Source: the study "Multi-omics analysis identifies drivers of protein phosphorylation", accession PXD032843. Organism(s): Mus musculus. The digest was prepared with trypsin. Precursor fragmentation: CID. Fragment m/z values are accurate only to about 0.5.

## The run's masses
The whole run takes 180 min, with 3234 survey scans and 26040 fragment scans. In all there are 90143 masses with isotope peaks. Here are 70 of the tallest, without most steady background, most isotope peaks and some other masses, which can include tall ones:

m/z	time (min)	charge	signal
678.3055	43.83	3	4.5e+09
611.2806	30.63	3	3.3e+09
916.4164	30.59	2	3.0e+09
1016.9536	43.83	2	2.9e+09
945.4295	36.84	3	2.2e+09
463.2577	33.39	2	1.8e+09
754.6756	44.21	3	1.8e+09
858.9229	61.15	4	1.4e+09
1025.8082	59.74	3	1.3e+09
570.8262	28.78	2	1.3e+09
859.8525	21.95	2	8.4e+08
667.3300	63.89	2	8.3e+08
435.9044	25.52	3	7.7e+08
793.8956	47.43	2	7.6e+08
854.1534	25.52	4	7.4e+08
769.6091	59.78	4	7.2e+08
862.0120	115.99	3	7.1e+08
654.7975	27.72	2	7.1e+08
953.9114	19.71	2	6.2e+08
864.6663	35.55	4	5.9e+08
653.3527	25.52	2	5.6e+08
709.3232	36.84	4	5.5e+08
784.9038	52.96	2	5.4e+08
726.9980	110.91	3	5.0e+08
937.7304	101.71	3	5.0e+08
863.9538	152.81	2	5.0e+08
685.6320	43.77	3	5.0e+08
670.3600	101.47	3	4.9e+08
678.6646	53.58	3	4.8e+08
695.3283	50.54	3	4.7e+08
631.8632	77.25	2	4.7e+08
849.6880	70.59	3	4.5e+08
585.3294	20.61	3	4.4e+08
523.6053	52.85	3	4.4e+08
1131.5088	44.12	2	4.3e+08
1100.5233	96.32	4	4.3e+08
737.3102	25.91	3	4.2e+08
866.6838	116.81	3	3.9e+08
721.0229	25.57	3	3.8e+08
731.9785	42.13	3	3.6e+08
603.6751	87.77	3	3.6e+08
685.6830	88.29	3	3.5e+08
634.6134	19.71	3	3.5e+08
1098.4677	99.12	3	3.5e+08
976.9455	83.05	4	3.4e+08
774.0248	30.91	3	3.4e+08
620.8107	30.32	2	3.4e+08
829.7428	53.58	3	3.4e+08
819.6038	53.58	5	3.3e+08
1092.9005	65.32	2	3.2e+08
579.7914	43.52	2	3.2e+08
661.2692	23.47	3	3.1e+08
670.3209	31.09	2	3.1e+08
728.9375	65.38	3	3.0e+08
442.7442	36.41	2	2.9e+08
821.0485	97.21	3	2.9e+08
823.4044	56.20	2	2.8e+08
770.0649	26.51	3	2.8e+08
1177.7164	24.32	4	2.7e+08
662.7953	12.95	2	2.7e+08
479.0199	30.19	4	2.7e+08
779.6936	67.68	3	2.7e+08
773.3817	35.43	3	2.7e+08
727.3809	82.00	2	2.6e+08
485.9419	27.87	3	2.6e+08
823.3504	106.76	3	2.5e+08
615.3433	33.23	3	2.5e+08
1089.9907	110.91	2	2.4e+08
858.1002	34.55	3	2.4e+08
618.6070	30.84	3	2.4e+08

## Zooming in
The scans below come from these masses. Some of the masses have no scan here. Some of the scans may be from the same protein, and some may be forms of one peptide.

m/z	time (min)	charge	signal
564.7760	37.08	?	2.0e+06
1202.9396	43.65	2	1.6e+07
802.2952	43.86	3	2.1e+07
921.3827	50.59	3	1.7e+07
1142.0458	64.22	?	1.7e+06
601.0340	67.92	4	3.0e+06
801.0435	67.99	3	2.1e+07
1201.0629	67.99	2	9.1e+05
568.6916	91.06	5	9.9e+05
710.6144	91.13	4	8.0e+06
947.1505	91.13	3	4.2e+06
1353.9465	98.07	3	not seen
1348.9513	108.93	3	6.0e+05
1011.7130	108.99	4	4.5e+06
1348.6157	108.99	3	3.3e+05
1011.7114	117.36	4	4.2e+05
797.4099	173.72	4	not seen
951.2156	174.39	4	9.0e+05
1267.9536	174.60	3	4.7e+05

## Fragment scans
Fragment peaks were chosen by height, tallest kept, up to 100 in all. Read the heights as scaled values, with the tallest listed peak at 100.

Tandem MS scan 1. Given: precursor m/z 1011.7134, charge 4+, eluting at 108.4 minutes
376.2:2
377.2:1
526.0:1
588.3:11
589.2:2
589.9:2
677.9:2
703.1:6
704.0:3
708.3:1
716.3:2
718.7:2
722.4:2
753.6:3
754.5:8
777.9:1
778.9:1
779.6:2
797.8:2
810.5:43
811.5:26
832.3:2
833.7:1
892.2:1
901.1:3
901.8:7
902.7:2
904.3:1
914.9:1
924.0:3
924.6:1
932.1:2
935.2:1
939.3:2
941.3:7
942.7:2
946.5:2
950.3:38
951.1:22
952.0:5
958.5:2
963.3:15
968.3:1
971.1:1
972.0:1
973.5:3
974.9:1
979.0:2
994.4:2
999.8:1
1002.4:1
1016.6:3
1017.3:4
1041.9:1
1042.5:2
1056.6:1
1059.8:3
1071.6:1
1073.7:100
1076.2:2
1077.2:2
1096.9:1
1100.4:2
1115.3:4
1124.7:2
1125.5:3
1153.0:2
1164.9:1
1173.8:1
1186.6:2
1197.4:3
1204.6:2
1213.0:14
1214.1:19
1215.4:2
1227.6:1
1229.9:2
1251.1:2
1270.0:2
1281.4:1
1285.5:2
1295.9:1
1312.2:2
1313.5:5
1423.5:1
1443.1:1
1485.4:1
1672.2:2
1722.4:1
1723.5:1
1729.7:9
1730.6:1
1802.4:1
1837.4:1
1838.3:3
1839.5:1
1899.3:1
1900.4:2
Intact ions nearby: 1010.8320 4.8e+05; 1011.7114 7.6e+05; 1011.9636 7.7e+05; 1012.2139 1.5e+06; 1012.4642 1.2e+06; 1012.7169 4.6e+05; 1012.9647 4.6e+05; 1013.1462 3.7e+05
Peak assignments:
y_1	376.2
y_3	588.3
y_14^2	950.3
y_19^2	1213.0
y_29^2	1729.7
b_13^2	810.5
b_17^2	1016.6
b_23-98^2	1313.5
y_3 isotope	589.2
Peptide call: (+229.16)-M(+15.99)LPHAPGVQMQAIPEDAIPEES(+79.97)GDEDEEDPDK(+229.16) (0.70) or (+229.16)-MLPHAPGVQM(+15.99)QAIPEDAIPEES(+79.97)GDEDEEDPDK(+229.16) (0.30)
Source protein: Histone deacetylase 1 (Hdac1, O09106)

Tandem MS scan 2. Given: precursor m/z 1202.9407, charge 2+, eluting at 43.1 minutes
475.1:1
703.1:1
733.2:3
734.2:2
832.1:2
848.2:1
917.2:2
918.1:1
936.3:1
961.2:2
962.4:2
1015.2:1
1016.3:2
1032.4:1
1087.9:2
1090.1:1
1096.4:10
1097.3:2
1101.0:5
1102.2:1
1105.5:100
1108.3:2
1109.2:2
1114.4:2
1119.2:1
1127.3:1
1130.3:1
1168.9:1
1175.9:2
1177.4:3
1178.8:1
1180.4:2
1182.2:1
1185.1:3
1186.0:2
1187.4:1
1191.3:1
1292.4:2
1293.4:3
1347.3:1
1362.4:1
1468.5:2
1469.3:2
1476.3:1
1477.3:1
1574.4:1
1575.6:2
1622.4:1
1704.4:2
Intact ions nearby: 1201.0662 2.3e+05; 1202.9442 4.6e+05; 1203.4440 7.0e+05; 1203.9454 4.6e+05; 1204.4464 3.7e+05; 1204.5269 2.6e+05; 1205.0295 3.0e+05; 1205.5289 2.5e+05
Peak assignments:
y_7	733.2
b_6	961.2
b_7	1108.3
y_9-98	917.2
b_8-98	1177.4
b_9-98	1292.4
b_11-98	1574.4
y_9-98 isotope	918.1
b_7 isotope	1109.2
Peptide call: (+229.16)-IAC(+57.02)EEEFS(+79.97)DS(+79.97)DEEGEGGR (0.90)
Source protein: Histone deacetylase 1 (Hdac1, O09106)

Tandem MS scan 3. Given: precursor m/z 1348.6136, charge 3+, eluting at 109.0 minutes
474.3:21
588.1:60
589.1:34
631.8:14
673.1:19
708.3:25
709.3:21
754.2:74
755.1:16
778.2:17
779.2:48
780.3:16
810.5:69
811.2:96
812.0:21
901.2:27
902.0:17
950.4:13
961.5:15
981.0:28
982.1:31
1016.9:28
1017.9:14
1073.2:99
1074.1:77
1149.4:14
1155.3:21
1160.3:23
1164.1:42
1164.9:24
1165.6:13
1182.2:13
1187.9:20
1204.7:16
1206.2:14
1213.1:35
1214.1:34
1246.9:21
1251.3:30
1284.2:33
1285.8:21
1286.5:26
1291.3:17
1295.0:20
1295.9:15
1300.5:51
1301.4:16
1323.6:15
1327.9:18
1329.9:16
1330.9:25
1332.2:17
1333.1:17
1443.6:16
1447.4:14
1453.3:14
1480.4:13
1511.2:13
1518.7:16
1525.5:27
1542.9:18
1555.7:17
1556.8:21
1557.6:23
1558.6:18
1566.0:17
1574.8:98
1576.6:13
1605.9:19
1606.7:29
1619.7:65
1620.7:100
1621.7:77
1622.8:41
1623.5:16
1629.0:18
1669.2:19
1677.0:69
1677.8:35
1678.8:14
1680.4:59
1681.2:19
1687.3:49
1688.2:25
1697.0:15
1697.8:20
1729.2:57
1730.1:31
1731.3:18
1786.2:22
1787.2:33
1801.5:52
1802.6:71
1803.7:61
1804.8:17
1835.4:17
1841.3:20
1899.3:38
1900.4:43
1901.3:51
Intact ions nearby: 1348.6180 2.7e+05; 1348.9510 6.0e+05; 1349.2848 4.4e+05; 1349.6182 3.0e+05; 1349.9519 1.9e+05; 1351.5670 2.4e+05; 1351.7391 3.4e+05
Peak assignments:
y_3	588.1
y_6	961.5
y_13	1802.6
y_14	1899.3
y_14^2	950.4
y_19^2	1213.1
b_4	708.3
b_5	779.2
b_9	1160.3
b_13	1619.7
b_13^2	810.5
b_16^2	981.0
b_18^2	1073.2
b_27^2	1606.7
b_29^2	1729.2
y_14-98	1801.5
b_27-98^2	1557.6
y_18^2 or y_19-98^2	1164.1
y_30^2 or b_31-98^2	1786.2
b_5 isotope	780.3
y_13 isotope	1803.7
y_14 isotope	1900.4
Peptide call: (+229.16)-MLPHAPGVQM(+15.99)QAIPEDAIPEES(+79.97)GDEDEEDPDK(+229.16) (0.95)
Source protein: Histone deacetylase 1 (Hdac1, O09106)

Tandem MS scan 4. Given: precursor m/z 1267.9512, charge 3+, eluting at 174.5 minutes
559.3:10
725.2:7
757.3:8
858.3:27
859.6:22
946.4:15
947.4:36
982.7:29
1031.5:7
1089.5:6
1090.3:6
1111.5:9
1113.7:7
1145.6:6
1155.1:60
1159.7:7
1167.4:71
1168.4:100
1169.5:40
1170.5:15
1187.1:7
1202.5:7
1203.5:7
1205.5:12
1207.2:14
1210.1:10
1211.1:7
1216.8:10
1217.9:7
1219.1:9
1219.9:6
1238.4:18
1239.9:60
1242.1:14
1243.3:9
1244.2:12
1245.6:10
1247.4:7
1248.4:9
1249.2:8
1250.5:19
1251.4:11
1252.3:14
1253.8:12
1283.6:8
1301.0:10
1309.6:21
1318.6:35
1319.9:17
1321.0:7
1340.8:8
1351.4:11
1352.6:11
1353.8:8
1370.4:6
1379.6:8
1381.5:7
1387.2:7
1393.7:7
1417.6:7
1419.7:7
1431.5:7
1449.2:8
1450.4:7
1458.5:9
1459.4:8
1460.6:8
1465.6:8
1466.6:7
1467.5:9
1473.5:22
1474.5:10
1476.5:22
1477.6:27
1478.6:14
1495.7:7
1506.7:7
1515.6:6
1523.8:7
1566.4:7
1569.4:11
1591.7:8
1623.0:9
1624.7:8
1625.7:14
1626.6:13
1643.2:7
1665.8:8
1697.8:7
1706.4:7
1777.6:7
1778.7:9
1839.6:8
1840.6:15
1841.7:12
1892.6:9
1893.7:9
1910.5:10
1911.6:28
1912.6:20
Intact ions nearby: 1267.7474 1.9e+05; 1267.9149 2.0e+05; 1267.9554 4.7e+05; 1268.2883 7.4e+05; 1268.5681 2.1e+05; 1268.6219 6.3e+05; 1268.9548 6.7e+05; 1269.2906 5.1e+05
Peak assignments:
y_10	1167.4
y_11	1238.4
y_12	1351.4
y_14	1624.7
y_17^2	946.4
y_21^2	1155.1
y_22^2	1205.5
y_23^2	1248.4
b_3	559.3
b_5	757.3
b_6	858.3
b_11	1393.7
b_13	1591.7
b_15	1839.6
b_19^2	1089.5
b_23^2	1318.6
y_21-18^2	1145.6
b_9-98	1111.5
b_12-18	1476.5
y_12 isotope	1352.6
Peptide call: (+229.16)-VETPTTPSS(+79.97)PSTPTFAPAVC(+57.02)LLAPC(+57.02)YLTGDSVR (0.45) or (+229.16)-VETPTTPS(+79.97)SPSTPTFAPAVC(+57.02)LLAPC(+57.02)YLTGDSVR (0.15) or (+229.16)-VETPTT(+79.97)PSSPSTPTFAPAVC(+57.02)LLAPC(+57.02)YLTGDSVR (0.10) or (+229.16)-VETPTTPSSPS(+79.97)TPTFAPAVC(+57.02)LLAPC(+57.02)YLTGDSVR (0.10)
Source protein: Transcription elongation factor A protein 3 (Tcea3, P23881)

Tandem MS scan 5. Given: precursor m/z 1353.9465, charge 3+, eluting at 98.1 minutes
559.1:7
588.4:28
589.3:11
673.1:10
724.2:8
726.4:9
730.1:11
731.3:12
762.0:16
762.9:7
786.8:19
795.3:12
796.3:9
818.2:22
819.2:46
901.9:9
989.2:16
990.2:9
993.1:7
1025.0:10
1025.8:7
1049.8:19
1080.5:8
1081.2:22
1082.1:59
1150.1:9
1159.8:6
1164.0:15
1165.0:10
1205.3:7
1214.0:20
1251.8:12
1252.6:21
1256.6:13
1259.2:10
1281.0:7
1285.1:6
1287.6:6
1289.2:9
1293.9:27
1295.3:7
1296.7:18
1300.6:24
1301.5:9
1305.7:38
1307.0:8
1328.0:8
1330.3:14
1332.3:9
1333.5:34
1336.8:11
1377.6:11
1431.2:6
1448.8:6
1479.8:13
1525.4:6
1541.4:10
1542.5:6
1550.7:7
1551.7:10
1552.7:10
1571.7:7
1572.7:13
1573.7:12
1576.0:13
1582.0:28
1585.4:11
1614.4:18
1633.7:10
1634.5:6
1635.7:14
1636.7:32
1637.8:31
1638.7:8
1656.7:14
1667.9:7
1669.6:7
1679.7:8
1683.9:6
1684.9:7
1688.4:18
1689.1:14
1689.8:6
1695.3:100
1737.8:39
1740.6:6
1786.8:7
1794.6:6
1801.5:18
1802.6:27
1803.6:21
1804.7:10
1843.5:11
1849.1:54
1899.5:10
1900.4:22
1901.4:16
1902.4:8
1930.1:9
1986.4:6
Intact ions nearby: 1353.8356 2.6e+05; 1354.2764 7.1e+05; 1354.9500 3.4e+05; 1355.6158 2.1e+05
Against scan 3, this peptide measures about 16.00 Da heavier. Shared peaks include scan 3's y_3 and y_13. Shifted by that mass, divided by the ion's charge: scan 3's b_5 to 795.3, b_13 to 1635.7, b_16^2 to 989.2, b_18^2 to 1081.2.
Peak assignments:
y_3	588.4
y_10	1377.6
y_13	1802.6
b_5	795.3
b_11^2	726.4
b_12^2	762.0
b_13	1635.7
b_16^2	989.2
b_17^2	1025.0
b_18^2	1081.2
b_26-18^2	1541.4
y_13^2 or y_14-98^2	901.9
b_22-18^2 or b_22-17^2	1333.5
y_3 isotope	589.3
y_13 isotope	1803.6
Peptide call: (+229.16)-M(+15.99)LPHAPGVQM(+15.99)QAIPEDAIPEES(+79.97)GDEDEEDPDK(+229.16) (0.98)
Source protein: Histone deacetylase 1 (Hdac1, O09106)

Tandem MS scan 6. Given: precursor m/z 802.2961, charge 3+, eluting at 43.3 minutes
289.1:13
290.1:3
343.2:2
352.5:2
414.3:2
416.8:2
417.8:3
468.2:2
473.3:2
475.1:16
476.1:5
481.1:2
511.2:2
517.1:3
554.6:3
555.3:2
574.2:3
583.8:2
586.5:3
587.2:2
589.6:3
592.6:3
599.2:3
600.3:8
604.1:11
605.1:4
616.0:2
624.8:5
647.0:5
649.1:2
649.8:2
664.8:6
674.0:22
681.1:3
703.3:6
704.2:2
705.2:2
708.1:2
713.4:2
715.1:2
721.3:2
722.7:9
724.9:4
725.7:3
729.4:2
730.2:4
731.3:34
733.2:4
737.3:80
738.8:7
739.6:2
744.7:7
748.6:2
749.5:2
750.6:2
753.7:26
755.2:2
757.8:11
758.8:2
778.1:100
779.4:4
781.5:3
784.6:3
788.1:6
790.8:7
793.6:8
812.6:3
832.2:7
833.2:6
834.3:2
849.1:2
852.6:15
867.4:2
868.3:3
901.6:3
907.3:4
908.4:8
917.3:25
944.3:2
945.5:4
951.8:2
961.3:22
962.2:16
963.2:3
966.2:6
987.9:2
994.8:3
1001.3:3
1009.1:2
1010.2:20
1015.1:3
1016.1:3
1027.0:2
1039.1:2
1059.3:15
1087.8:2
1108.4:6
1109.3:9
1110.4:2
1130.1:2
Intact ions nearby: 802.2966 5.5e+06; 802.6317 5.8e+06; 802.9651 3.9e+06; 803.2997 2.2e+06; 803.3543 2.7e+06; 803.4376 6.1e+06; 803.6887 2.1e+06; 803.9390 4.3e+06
Same neutral mass as scan 2, at another charge and at about the same time. Recurring here: that scan's b_6, b_7 and y_7.
Peak assignments:
y_3	289.1
y_5	475.1
y_6	604.1
y_7	733.2
y_9	1015.1
y_12^2	722.7
b_1	343.2
b_2	414.3
b_3	574.2
b_4	703.3
b_5	832.2
b_6	961.3
b_7	1108.4
b_15^2	1059.3
y_11-98^2	600.3
y_12-98^2	674.0
y_13-18^2	778.1
b_12-98^2	852.6
b_15-98^2	1010.2
y_9-98 or b_13-98^2	917.3
y_5 isotope	476.1
y_6 isotope	605.1
b_4 isotope	704.2
b_6 isotope	962.2
y_9 isotope	1016.1
Peptide call: (+229.16)-IAC(+57.02)EEEFS(+79.97)DS(+79.97)DEEGEGGR (0.99)
Source protein: Histone deacetylase 1 (Hdac1, O09106)

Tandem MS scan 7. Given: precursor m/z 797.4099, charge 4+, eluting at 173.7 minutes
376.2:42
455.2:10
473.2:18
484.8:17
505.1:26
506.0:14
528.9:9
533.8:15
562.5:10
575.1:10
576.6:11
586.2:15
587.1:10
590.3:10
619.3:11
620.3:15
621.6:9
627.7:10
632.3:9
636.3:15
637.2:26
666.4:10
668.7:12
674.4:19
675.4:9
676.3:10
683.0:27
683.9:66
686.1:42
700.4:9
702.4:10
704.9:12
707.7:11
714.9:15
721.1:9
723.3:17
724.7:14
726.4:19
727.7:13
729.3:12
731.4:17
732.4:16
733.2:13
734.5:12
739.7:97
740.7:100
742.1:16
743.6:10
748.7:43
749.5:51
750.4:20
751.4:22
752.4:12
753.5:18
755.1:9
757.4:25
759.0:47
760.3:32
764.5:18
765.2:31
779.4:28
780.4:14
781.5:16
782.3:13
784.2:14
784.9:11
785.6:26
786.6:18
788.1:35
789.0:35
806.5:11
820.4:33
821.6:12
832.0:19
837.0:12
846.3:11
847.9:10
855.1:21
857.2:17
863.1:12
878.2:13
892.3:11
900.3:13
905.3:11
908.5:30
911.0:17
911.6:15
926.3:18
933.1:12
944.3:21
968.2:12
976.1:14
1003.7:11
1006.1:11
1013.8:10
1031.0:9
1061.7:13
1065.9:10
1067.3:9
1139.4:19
Peak assignments:
y_1	376.2
y_3	620.3
y_4	749.5
y_5	878.2
y_9^2	686.1
y_12^2	855.1
y_13^2	911.6
b_5	820.4
b_11^2	739.7
y_4 isotope	750.4
b_5 isotope	821.6
Peptide call: (+229.16)-INTYVFVGNQLIPQPLDS(+79.97)EEDEK(+229.16) (0.99)
Source protein: Protein-L-isoaspartate O-methyltransferase domain-containing protein 1 (Pcmtd1, P59913)

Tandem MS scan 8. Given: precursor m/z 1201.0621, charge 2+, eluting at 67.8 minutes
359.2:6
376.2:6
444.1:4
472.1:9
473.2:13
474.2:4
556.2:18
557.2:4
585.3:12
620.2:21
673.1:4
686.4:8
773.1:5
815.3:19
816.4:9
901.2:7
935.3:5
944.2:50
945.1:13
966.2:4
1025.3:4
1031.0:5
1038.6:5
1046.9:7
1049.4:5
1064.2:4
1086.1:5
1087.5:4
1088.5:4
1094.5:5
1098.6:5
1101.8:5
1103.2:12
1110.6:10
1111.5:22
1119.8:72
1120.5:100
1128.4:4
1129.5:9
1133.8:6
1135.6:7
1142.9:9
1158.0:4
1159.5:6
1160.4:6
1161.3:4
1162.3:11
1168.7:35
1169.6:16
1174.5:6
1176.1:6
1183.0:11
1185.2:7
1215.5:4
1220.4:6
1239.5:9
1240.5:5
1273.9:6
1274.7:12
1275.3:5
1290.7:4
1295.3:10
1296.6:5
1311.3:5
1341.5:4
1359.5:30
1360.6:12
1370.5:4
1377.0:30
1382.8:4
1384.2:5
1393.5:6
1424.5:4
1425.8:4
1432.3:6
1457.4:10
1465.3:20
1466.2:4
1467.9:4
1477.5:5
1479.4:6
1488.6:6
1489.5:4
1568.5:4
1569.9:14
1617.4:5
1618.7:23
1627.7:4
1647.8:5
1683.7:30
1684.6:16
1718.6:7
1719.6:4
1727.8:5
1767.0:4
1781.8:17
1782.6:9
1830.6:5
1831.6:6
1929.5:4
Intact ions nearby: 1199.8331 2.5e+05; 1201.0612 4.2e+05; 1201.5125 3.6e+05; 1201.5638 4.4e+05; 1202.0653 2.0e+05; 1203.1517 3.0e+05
Peak assignments:
y_1	376.2
y_2	473.2
y_3	620.2
y_6	935.3
y_10	1457.4
b_2	472.1
b_3	585.3
b_4	686.4
b_5	815.3
b_6	944.2
b_13	1781.8
y_10-98	1359.5
y_11-98	1488.6
y_13-98	1718.6
b_8-98	1110.6
b_9-98	1239.5
b_13-98	1683.7
b_14-98	1830.6
a_2	444.1
y_2 isotope	474.2
b_5 isotope	816.4
b_6 isotope	945.1
b_9-98 isotope	1240.5
y_11-98 isotope	1489.5
b_13-98 isotope	1684.6
y_13-98 isotope	1719.6
Peptide call: (+229.16)-EIITEEPS(+79.97)EEEADM(+15.99)PK(+229.16) (0.99)
Source protein: Nucleolar RNA helicase 2 (Ddx21, Q9JIK5)

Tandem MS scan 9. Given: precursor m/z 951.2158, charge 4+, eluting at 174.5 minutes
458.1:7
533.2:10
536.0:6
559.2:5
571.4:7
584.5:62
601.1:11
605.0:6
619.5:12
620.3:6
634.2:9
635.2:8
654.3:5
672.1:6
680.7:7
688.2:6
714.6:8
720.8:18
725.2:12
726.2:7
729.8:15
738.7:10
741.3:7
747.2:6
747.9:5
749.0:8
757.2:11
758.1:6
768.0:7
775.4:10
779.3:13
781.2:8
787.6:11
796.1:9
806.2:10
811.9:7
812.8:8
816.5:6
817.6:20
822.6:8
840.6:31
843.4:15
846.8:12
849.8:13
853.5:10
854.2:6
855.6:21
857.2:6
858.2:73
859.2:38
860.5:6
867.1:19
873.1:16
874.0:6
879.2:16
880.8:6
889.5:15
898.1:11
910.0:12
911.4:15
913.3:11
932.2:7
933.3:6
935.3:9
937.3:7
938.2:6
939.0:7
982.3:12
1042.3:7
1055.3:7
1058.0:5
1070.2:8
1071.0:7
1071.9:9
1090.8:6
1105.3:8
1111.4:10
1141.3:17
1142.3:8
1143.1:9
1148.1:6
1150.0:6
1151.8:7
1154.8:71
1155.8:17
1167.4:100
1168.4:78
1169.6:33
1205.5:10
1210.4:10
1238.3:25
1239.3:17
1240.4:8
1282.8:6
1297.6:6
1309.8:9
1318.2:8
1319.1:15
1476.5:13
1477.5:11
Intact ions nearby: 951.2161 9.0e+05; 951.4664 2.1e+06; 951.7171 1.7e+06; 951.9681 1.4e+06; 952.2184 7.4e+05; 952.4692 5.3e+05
Peak assignments:
y_5	533.2
y_6	634.2
y_7	747.2
y_9	1070.2
y_10	1167.4
y_10^2	584.5
y_11	1238.3
y_14^2	812.8
y_16^2	898.1
y_18^2	982.3
y_19^2	1055.3
y_21^2	1154.8
b_3	559.2
b_5	757.2
b_6	858.2
b_8	1042.3
b_20^2	1169.6
b_23^2	1318.2
b_9-98	1111.4
b_12-18	1476.5
b_5 isotope	758.1
b_6 isotope	859.2
y_9 isotope	1071.0
y_10 isotope	1168.4
y_11 isotope	1239.3
b_12-18 isotope	1477.5
Peptide call: (+229.16)-VETPTTPSS(+79.97)PSTPTFAPAVC(+57.02)LLAPC(+57.02)YLTGDSVR (0.65) or (+229.16)-VETPTTPS(+79.97)SPSTPTFAPAVC(+57.02)LLAPC(+57.02)YLTGDSVR (0.10) or (+229.16)-VETPTTPSSPST(+79.97)PTFAPAVC(+57.02)LLAPC(+57.02)YLTGDSVR (0.10) or (+229.16)-VETPTTPSSPS(+79.97)TPTFAPAVC(+57.02)LLAPC(+57.02)YLTGDSVR (0.05)
Source protein: Transcription elongation factor A protein 3 (Tcea3, P23881)

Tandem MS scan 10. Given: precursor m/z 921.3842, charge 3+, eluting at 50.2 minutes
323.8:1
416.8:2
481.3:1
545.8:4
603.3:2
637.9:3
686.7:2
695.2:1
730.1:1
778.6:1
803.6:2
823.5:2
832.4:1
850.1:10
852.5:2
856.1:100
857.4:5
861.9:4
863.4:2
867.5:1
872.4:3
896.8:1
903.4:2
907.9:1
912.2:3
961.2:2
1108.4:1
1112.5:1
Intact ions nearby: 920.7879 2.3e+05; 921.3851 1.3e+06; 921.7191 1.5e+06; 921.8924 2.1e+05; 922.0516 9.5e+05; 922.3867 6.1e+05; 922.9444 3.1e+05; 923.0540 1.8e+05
Peak assignments:
y_8^2	545.8
y_10-98^2	637.9
Peptide call: (+229.16)-IAC(+57.02)EEEFS(+79.97)DS(+79.97)DEEGEGGRK(+229.16) (0.90)
Source protein: Histone deacetylase 1 (Hdac1, O09106)

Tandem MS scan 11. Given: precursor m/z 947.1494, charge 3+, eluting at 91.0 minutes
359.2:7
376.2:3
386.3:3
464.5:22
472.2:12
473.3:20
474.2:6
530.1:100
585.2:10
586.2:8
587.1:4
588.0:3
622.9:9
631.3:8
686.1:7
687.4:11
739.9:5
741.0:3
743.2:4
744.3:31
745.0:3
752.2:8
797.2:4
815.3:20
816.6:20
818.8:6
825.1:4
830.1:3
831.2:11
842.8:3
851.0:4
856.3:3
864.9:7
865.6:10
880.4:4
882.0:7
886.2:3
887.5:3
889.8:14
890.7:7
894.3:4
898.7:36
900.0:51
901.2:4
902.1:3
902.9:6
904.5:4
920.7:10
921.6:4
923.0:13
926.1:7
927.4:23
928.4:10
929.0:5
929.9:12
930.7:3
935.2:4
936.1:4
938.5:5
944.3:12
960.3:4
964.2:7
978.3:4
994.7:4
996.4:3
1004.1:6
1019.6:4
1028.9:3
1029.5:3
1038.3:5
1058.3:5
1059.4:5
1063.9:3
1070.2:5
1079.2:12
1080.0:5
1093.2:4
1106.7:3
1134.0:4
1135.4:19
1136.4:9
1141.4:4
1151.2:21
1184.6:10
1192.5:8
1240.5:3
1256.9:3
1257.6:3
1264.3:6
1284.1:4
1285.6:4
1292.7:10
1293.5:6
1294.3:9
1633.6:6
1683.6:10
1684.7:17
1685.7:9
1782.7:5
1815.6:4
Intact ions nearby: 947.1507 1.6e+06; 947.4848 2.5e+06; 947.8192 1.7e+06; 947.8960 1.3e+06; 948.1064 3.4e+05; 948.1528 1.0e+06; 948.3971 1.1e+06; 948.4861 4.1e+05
Compared with scan 8, this peptide measures about 438.32 Da heavier. The peaks in common include scan 8's b_2, b_3, b_5, b_6, y_1 and y_2.
Peak assignments:
y_1	376.2
y_2	473.3
y_4	927.4
y_4^2	464.5
y_5^2	530.1
y_7^2	622.9
y_8^2	687.4
y_10^2	816.6
y_11^2	900.0
y_16^2	1184.6
b_2	472.2
b_3	585.2
b_5	815.3
b_6	944.3
y_11-98^2	851.0
y_15-98^2	1079.2
y_17-98^2	1192.5
b_5-18	797.2
b_13-98	1683.6
y_9^2 or y_15^3	752.2
y_16-98^2 or b_16-98^2	1135.4
y_2 isotope	474.2
y_4 isotope	928.4
Peptide call: (+229.16)-EIITEEPS(+79.97)EEEADMPK(+229.16)PK(+229.16) (0.99)
Source protein: Nucleolar RNA helicase 2 (Ddx21, Q9JIK5)

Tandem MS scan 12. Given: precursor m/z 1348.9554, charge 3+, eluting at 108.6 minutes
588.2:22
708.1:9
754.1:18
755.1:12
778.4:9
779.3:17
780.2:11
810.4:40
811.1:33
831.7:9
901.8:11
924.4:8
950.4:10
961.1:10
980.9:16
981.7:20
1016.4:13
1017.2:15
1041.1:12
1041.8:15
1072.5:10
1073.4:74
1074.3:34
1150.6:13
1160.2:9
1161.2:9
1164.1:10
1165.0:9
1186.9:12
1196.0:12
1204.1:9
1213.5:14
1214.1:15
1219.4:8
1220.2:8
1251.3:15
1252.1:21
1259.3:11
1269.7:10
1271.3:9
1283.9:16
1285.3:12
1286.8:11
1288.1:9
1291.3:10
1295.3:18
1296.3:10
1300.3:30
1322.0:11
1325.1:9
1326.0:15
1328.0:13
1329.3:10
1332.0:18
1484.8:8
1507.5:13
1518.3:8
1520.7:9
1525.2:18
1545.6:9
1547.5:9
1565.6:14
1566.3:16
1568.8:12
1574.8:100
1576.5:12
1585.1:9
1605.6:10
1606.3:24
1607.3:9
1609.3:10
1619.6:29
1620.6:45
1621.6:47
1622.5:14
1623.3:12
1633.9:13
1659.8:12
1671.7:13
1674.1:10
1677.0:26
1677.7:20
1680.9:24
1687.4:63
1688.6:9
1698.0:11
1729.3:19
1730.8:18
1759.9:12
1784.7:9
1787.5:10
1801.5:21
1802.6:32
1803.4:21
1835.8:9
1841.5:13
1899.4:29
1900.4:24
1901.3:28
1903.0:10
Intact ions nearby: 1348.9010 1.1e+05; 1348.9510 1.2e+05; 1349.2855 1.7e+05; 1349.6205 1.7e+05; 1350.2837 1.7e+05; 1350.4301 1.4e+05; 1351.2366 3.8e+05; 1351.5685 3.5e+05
Peak assignments:
y_3	588.2
y_13	1802.6
y_14	1899.4
y_14^2	950.4
y_20^2	1269.7
b_5	779.3
b_13^2	810.4
b_16^2	980.9
b_17^2	1016.4
b_18^2	1073.4
b_25^2	1484.8
y_14-98	1801.5
b_13 or y_28-98^2	1619.6
b_5 isotope	780.2
y_14 isotope	1900.4
Peptide call: (+229.16)-MLPHAPGVQM(+15.99)QAIPEDAIPEES(+79.97)GDEDEEDPDK(+229.16) selected as M+1 (0.40) or (+229.16)-M(+15.99)LPHAPGVQMQAIPEDAIPEES(+79.97)GDEDEEDPDK(+229.16) selected as M+1 (0.20) or (+229.16)-MLPHAPGVQ(+0.98)M(+15.99)QAIPEDAIPEES(+79.97)GDEDEEDPDK(+229.16) (0.15) or (+229.16)-MLPHAPGVQM(+15.99)Q(+0.98)AIPEDAIPEES(+79.97)GDEDEEDPDK(+229.16) (0.15)
Source protein: Histone deacetylase 1 (Hdac1, O09106)

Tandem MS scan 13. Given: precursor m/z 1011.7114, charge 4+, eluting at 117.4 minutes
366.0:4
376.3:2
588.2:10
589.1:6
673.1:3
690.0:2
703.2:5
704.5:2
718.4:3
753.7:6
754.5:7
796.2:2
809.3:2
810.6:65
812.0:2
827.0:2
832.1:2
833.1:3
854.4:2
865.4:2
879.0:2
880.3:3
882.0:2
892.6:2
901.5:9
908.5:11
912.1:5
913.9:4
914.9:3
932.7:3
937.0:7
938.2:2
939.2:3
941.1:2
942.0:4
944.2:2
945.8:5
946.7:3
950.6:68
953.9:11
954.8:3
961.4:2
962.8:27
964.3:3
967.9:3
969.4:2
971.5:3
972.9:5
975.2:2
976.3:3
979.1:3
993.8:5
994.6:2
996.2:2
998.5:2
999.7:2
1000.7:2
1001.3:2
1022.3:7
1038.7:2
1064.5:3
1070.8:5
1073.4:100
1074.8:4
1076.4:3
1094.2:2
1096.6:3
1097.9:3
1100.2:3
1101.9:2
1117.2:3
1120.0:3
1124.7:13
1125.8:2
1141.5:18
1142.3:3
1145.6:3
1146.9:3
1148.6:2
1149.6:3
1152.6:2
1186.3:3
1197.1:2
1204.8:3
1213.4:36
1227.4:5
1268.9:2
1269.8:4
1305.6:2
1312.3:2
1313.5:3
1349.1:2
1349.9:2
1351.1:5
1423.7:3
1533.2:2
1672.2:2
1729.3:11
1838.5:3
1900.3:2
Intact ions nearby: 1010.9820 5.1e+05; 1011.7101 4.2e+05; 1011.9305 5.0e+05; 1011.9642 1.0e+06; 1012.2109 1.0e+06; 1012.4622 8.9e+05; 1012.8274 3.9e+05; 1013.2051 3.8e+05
The same neutral mass as scan 3, in a different charge state, but 8 min later. A modification may sit on another residue here, which would move the fragments between the two sites. The peaks in common include scan 3's b_13^2, b_18^2, y_3, y_6, y_14^2 and y_19^2.
Peak assignments:
y_1	376.3
y_3	588.2
y_4	703.2
y_6	961.4
y_7	1076.4
y_14^2	950.6
y_19^2	1213.4
b_6	892.6
b_13^2	810.6
b_18^2	1073.4
b_20^2	1186.3
y_14-98^2	901.5
Peptide call: (+229.16)-M(+15.99)LPHAPGVQMQAIPEDAIPEES(+79.97)GDEDEEDPDK(+229.16) (0.95)
Source protein: Histone deacetylase 1 (Hdac1, O09106)

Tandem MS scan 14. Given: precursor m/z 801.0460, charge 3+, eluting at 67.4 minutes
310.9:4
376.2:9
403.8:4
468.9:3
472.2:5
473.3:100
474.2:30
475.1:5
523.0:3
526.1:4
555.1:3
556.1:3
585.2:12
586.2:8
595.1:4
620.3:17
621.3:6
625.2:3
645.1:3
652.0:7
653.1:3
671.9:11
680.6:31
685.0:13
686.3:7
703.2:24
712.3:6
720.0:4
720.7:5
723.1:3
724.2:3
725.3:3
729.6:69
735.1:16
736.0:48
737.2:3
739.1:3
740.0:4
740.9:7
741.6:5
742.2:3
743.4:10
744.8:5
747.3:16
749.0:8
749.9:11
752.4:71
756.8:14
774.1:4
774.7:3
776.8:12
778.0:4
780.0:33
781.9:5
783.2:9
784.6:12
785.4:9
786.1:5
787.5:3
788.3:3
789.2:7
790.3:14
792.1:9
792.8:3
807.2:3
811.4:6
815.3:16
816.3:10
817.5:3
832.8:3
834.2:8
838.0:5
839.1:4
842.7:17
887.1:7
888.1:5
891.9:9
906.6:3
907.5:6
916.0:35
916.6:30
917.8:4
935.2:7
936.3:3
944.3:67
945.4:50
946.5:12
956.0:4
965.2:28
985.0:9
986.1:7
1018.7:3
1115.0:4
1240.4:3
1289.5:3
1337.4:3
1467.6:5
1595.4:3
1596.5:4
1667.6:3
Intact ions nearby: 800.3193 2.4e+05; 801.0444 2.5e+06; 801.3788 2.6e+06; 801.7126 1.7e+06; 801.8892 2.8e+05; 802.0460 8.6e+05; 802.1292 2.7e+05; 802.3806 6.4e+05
The same neutral mass as scan 8, in a different charge state and at about the same time. Recurring here: scan 8's b_2, b_3, b_4, b_5, b_6, y_1, y_2 and y_6.
Peak assignments:
y_1	376.2
y_2	473.3
y_4	735.1
y_6	935.2
y_9^2	680.6
y_10^2	729.6
b_2	472.2
b_3	585.2
b_4	686.3
b_5	815.3
b_6	944.3
b_9	1337.4
b_11	1595.4
b_12^2	834.2
b_13^2	891.9
y_9-18^2	671.9
y_11-98^2	744.8
y_14-98^2	916.6
b_10-98^2	685.0
b_13-98^2	842.7
b_14-98^2	916.0
y_3 or b_9-98^2	620.3
b_12-98^2 or y_11-18^2	784.6
y_14^2 or b_14^2	965.2
y_2 isotope	474.2
b_5 isotope	816.3
y_6 isotope	936.3
b_6 isotope	945.4
Peptide call: (+229.16)-EIITEEPS(+79.97)EEEADM(+15.99)PK(+229.16) (0.99)
Source protein: Nucleolar RNA helicase 2 (Ddx21, Q9JIK5)

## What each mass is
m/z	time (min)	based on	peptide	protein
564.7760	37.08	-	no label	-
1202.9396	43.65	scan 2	(+229.16)-IAC(+57.02)EEEFS(+79.97)DS(+79.97)DEEGEGGR	Hdac1
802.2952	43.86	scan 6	(+229.16)-IAC(+57.02)EEEFS(+79.97)DS(+79.97)DEEGEGGR	Hdac1
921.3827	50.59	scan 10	(+229.16)-IAC(+57.02)EEEFS(+79.97)DS(+79.97)DEEGEGGRK(+229.16)	Hdac1
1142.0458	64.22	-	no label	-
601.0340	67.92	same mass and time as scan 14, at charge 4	(+229.16)-EIITEEPS(+79.97)EEEADM(+15.99)PK(+229.16)	Ddx21
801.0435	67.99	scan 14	(+229.16)-EIITEEPS(+79.97)EEEADM(+15.99)PK(+229.16)	Ddx21
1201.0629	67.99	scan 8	(+229.16)-EIITEEPS(+79.97)EEEADM(+15.99)PK(+229.16)	Ddx21
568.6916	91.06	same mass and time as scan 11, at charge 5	(+229.16)-EIITEEPS(+79.97)EEEADMPK(+229.16)PK(+229.16)	Ddx21
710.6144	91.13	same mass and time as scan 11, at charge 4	(+229.16)-EIITEEPS(+79.97)EEEADMPK(+229.16)PK(+229.16)	Ddx21
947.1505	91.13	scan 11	(+229.16)-EIITEEPS(+79.97)EEEADMPK(+229.16)PK(+229.16)	Ddx21
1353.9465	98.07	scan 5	(+229.16)-M(+15.99)LPHAPGVQM(+15.99)QAIPEDAIPEES(+79.97)GDEDEEDPDK(+229.16)	Hdac1
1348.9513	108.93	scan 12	(+229.16)-MLPHAPGVQM(+15.99)QAIPEDAIPEES(+79.97)GDEDEEDPDK(+229.16) selected as M+1 (modification uncertain)	Hdac1
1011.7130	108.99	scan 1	(+229.16)-M(+15.99)LPHAPGVQMQAIPEDAIPEES(+79.97)GDEDEEDPDK(+229.16) (site uncertain)	Hdac1
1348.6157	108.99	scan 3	(+229.16)-MLPHAPGVQM(+15.99)QAIPEDAIPEES(+79.97)GDEDEEDPDK(+229.16)	Hdac1
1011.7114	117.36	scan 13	(+229.16)-M(+15.99)LPHAPGVQMQAIPEDAIPEES(+79.97)GDEDEEDPDK(+229.16)	Hdac1
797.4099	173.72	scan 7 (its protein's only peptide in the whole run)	(+229.16)-INTYVFVGNQLIPQPLDS(+79.97)EEDEK(+229.16)	Pcmtd1 (rests on one peptide)
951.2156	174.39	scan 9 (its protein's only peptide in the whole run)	(+229.16)-VETPTTPSS(+79.97)PSTPTFAPAVC(+57.02)LLAPC(+57.02)YLTGDSVR (site uncertain)	Tcea3 (rests on one peptide)
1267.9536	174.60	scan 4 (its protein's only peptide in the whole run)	(+229.16)-VETPTTPSS(+79.97)PSTPTFAPAVC(+57.02)LLAPC(+57.02)YLTGDSVR (site uncertain)	Tcea3 (rests on one peptide)

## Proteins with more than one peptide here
- Scans 1, 2, 3, 5, 6, 10, 12 and 13: 3 peptides of Histone deacetylase 1 (Hdac1, O09106). These scans cover residues 372-403 and 414-432 of its 482 residues.
- Scans 8, 11 and 14: 2 peptides of Nucleolar RNA helicase 2 (Ddx21, Q9JIK5). These scans cover residues 111-128 of its 851 residues.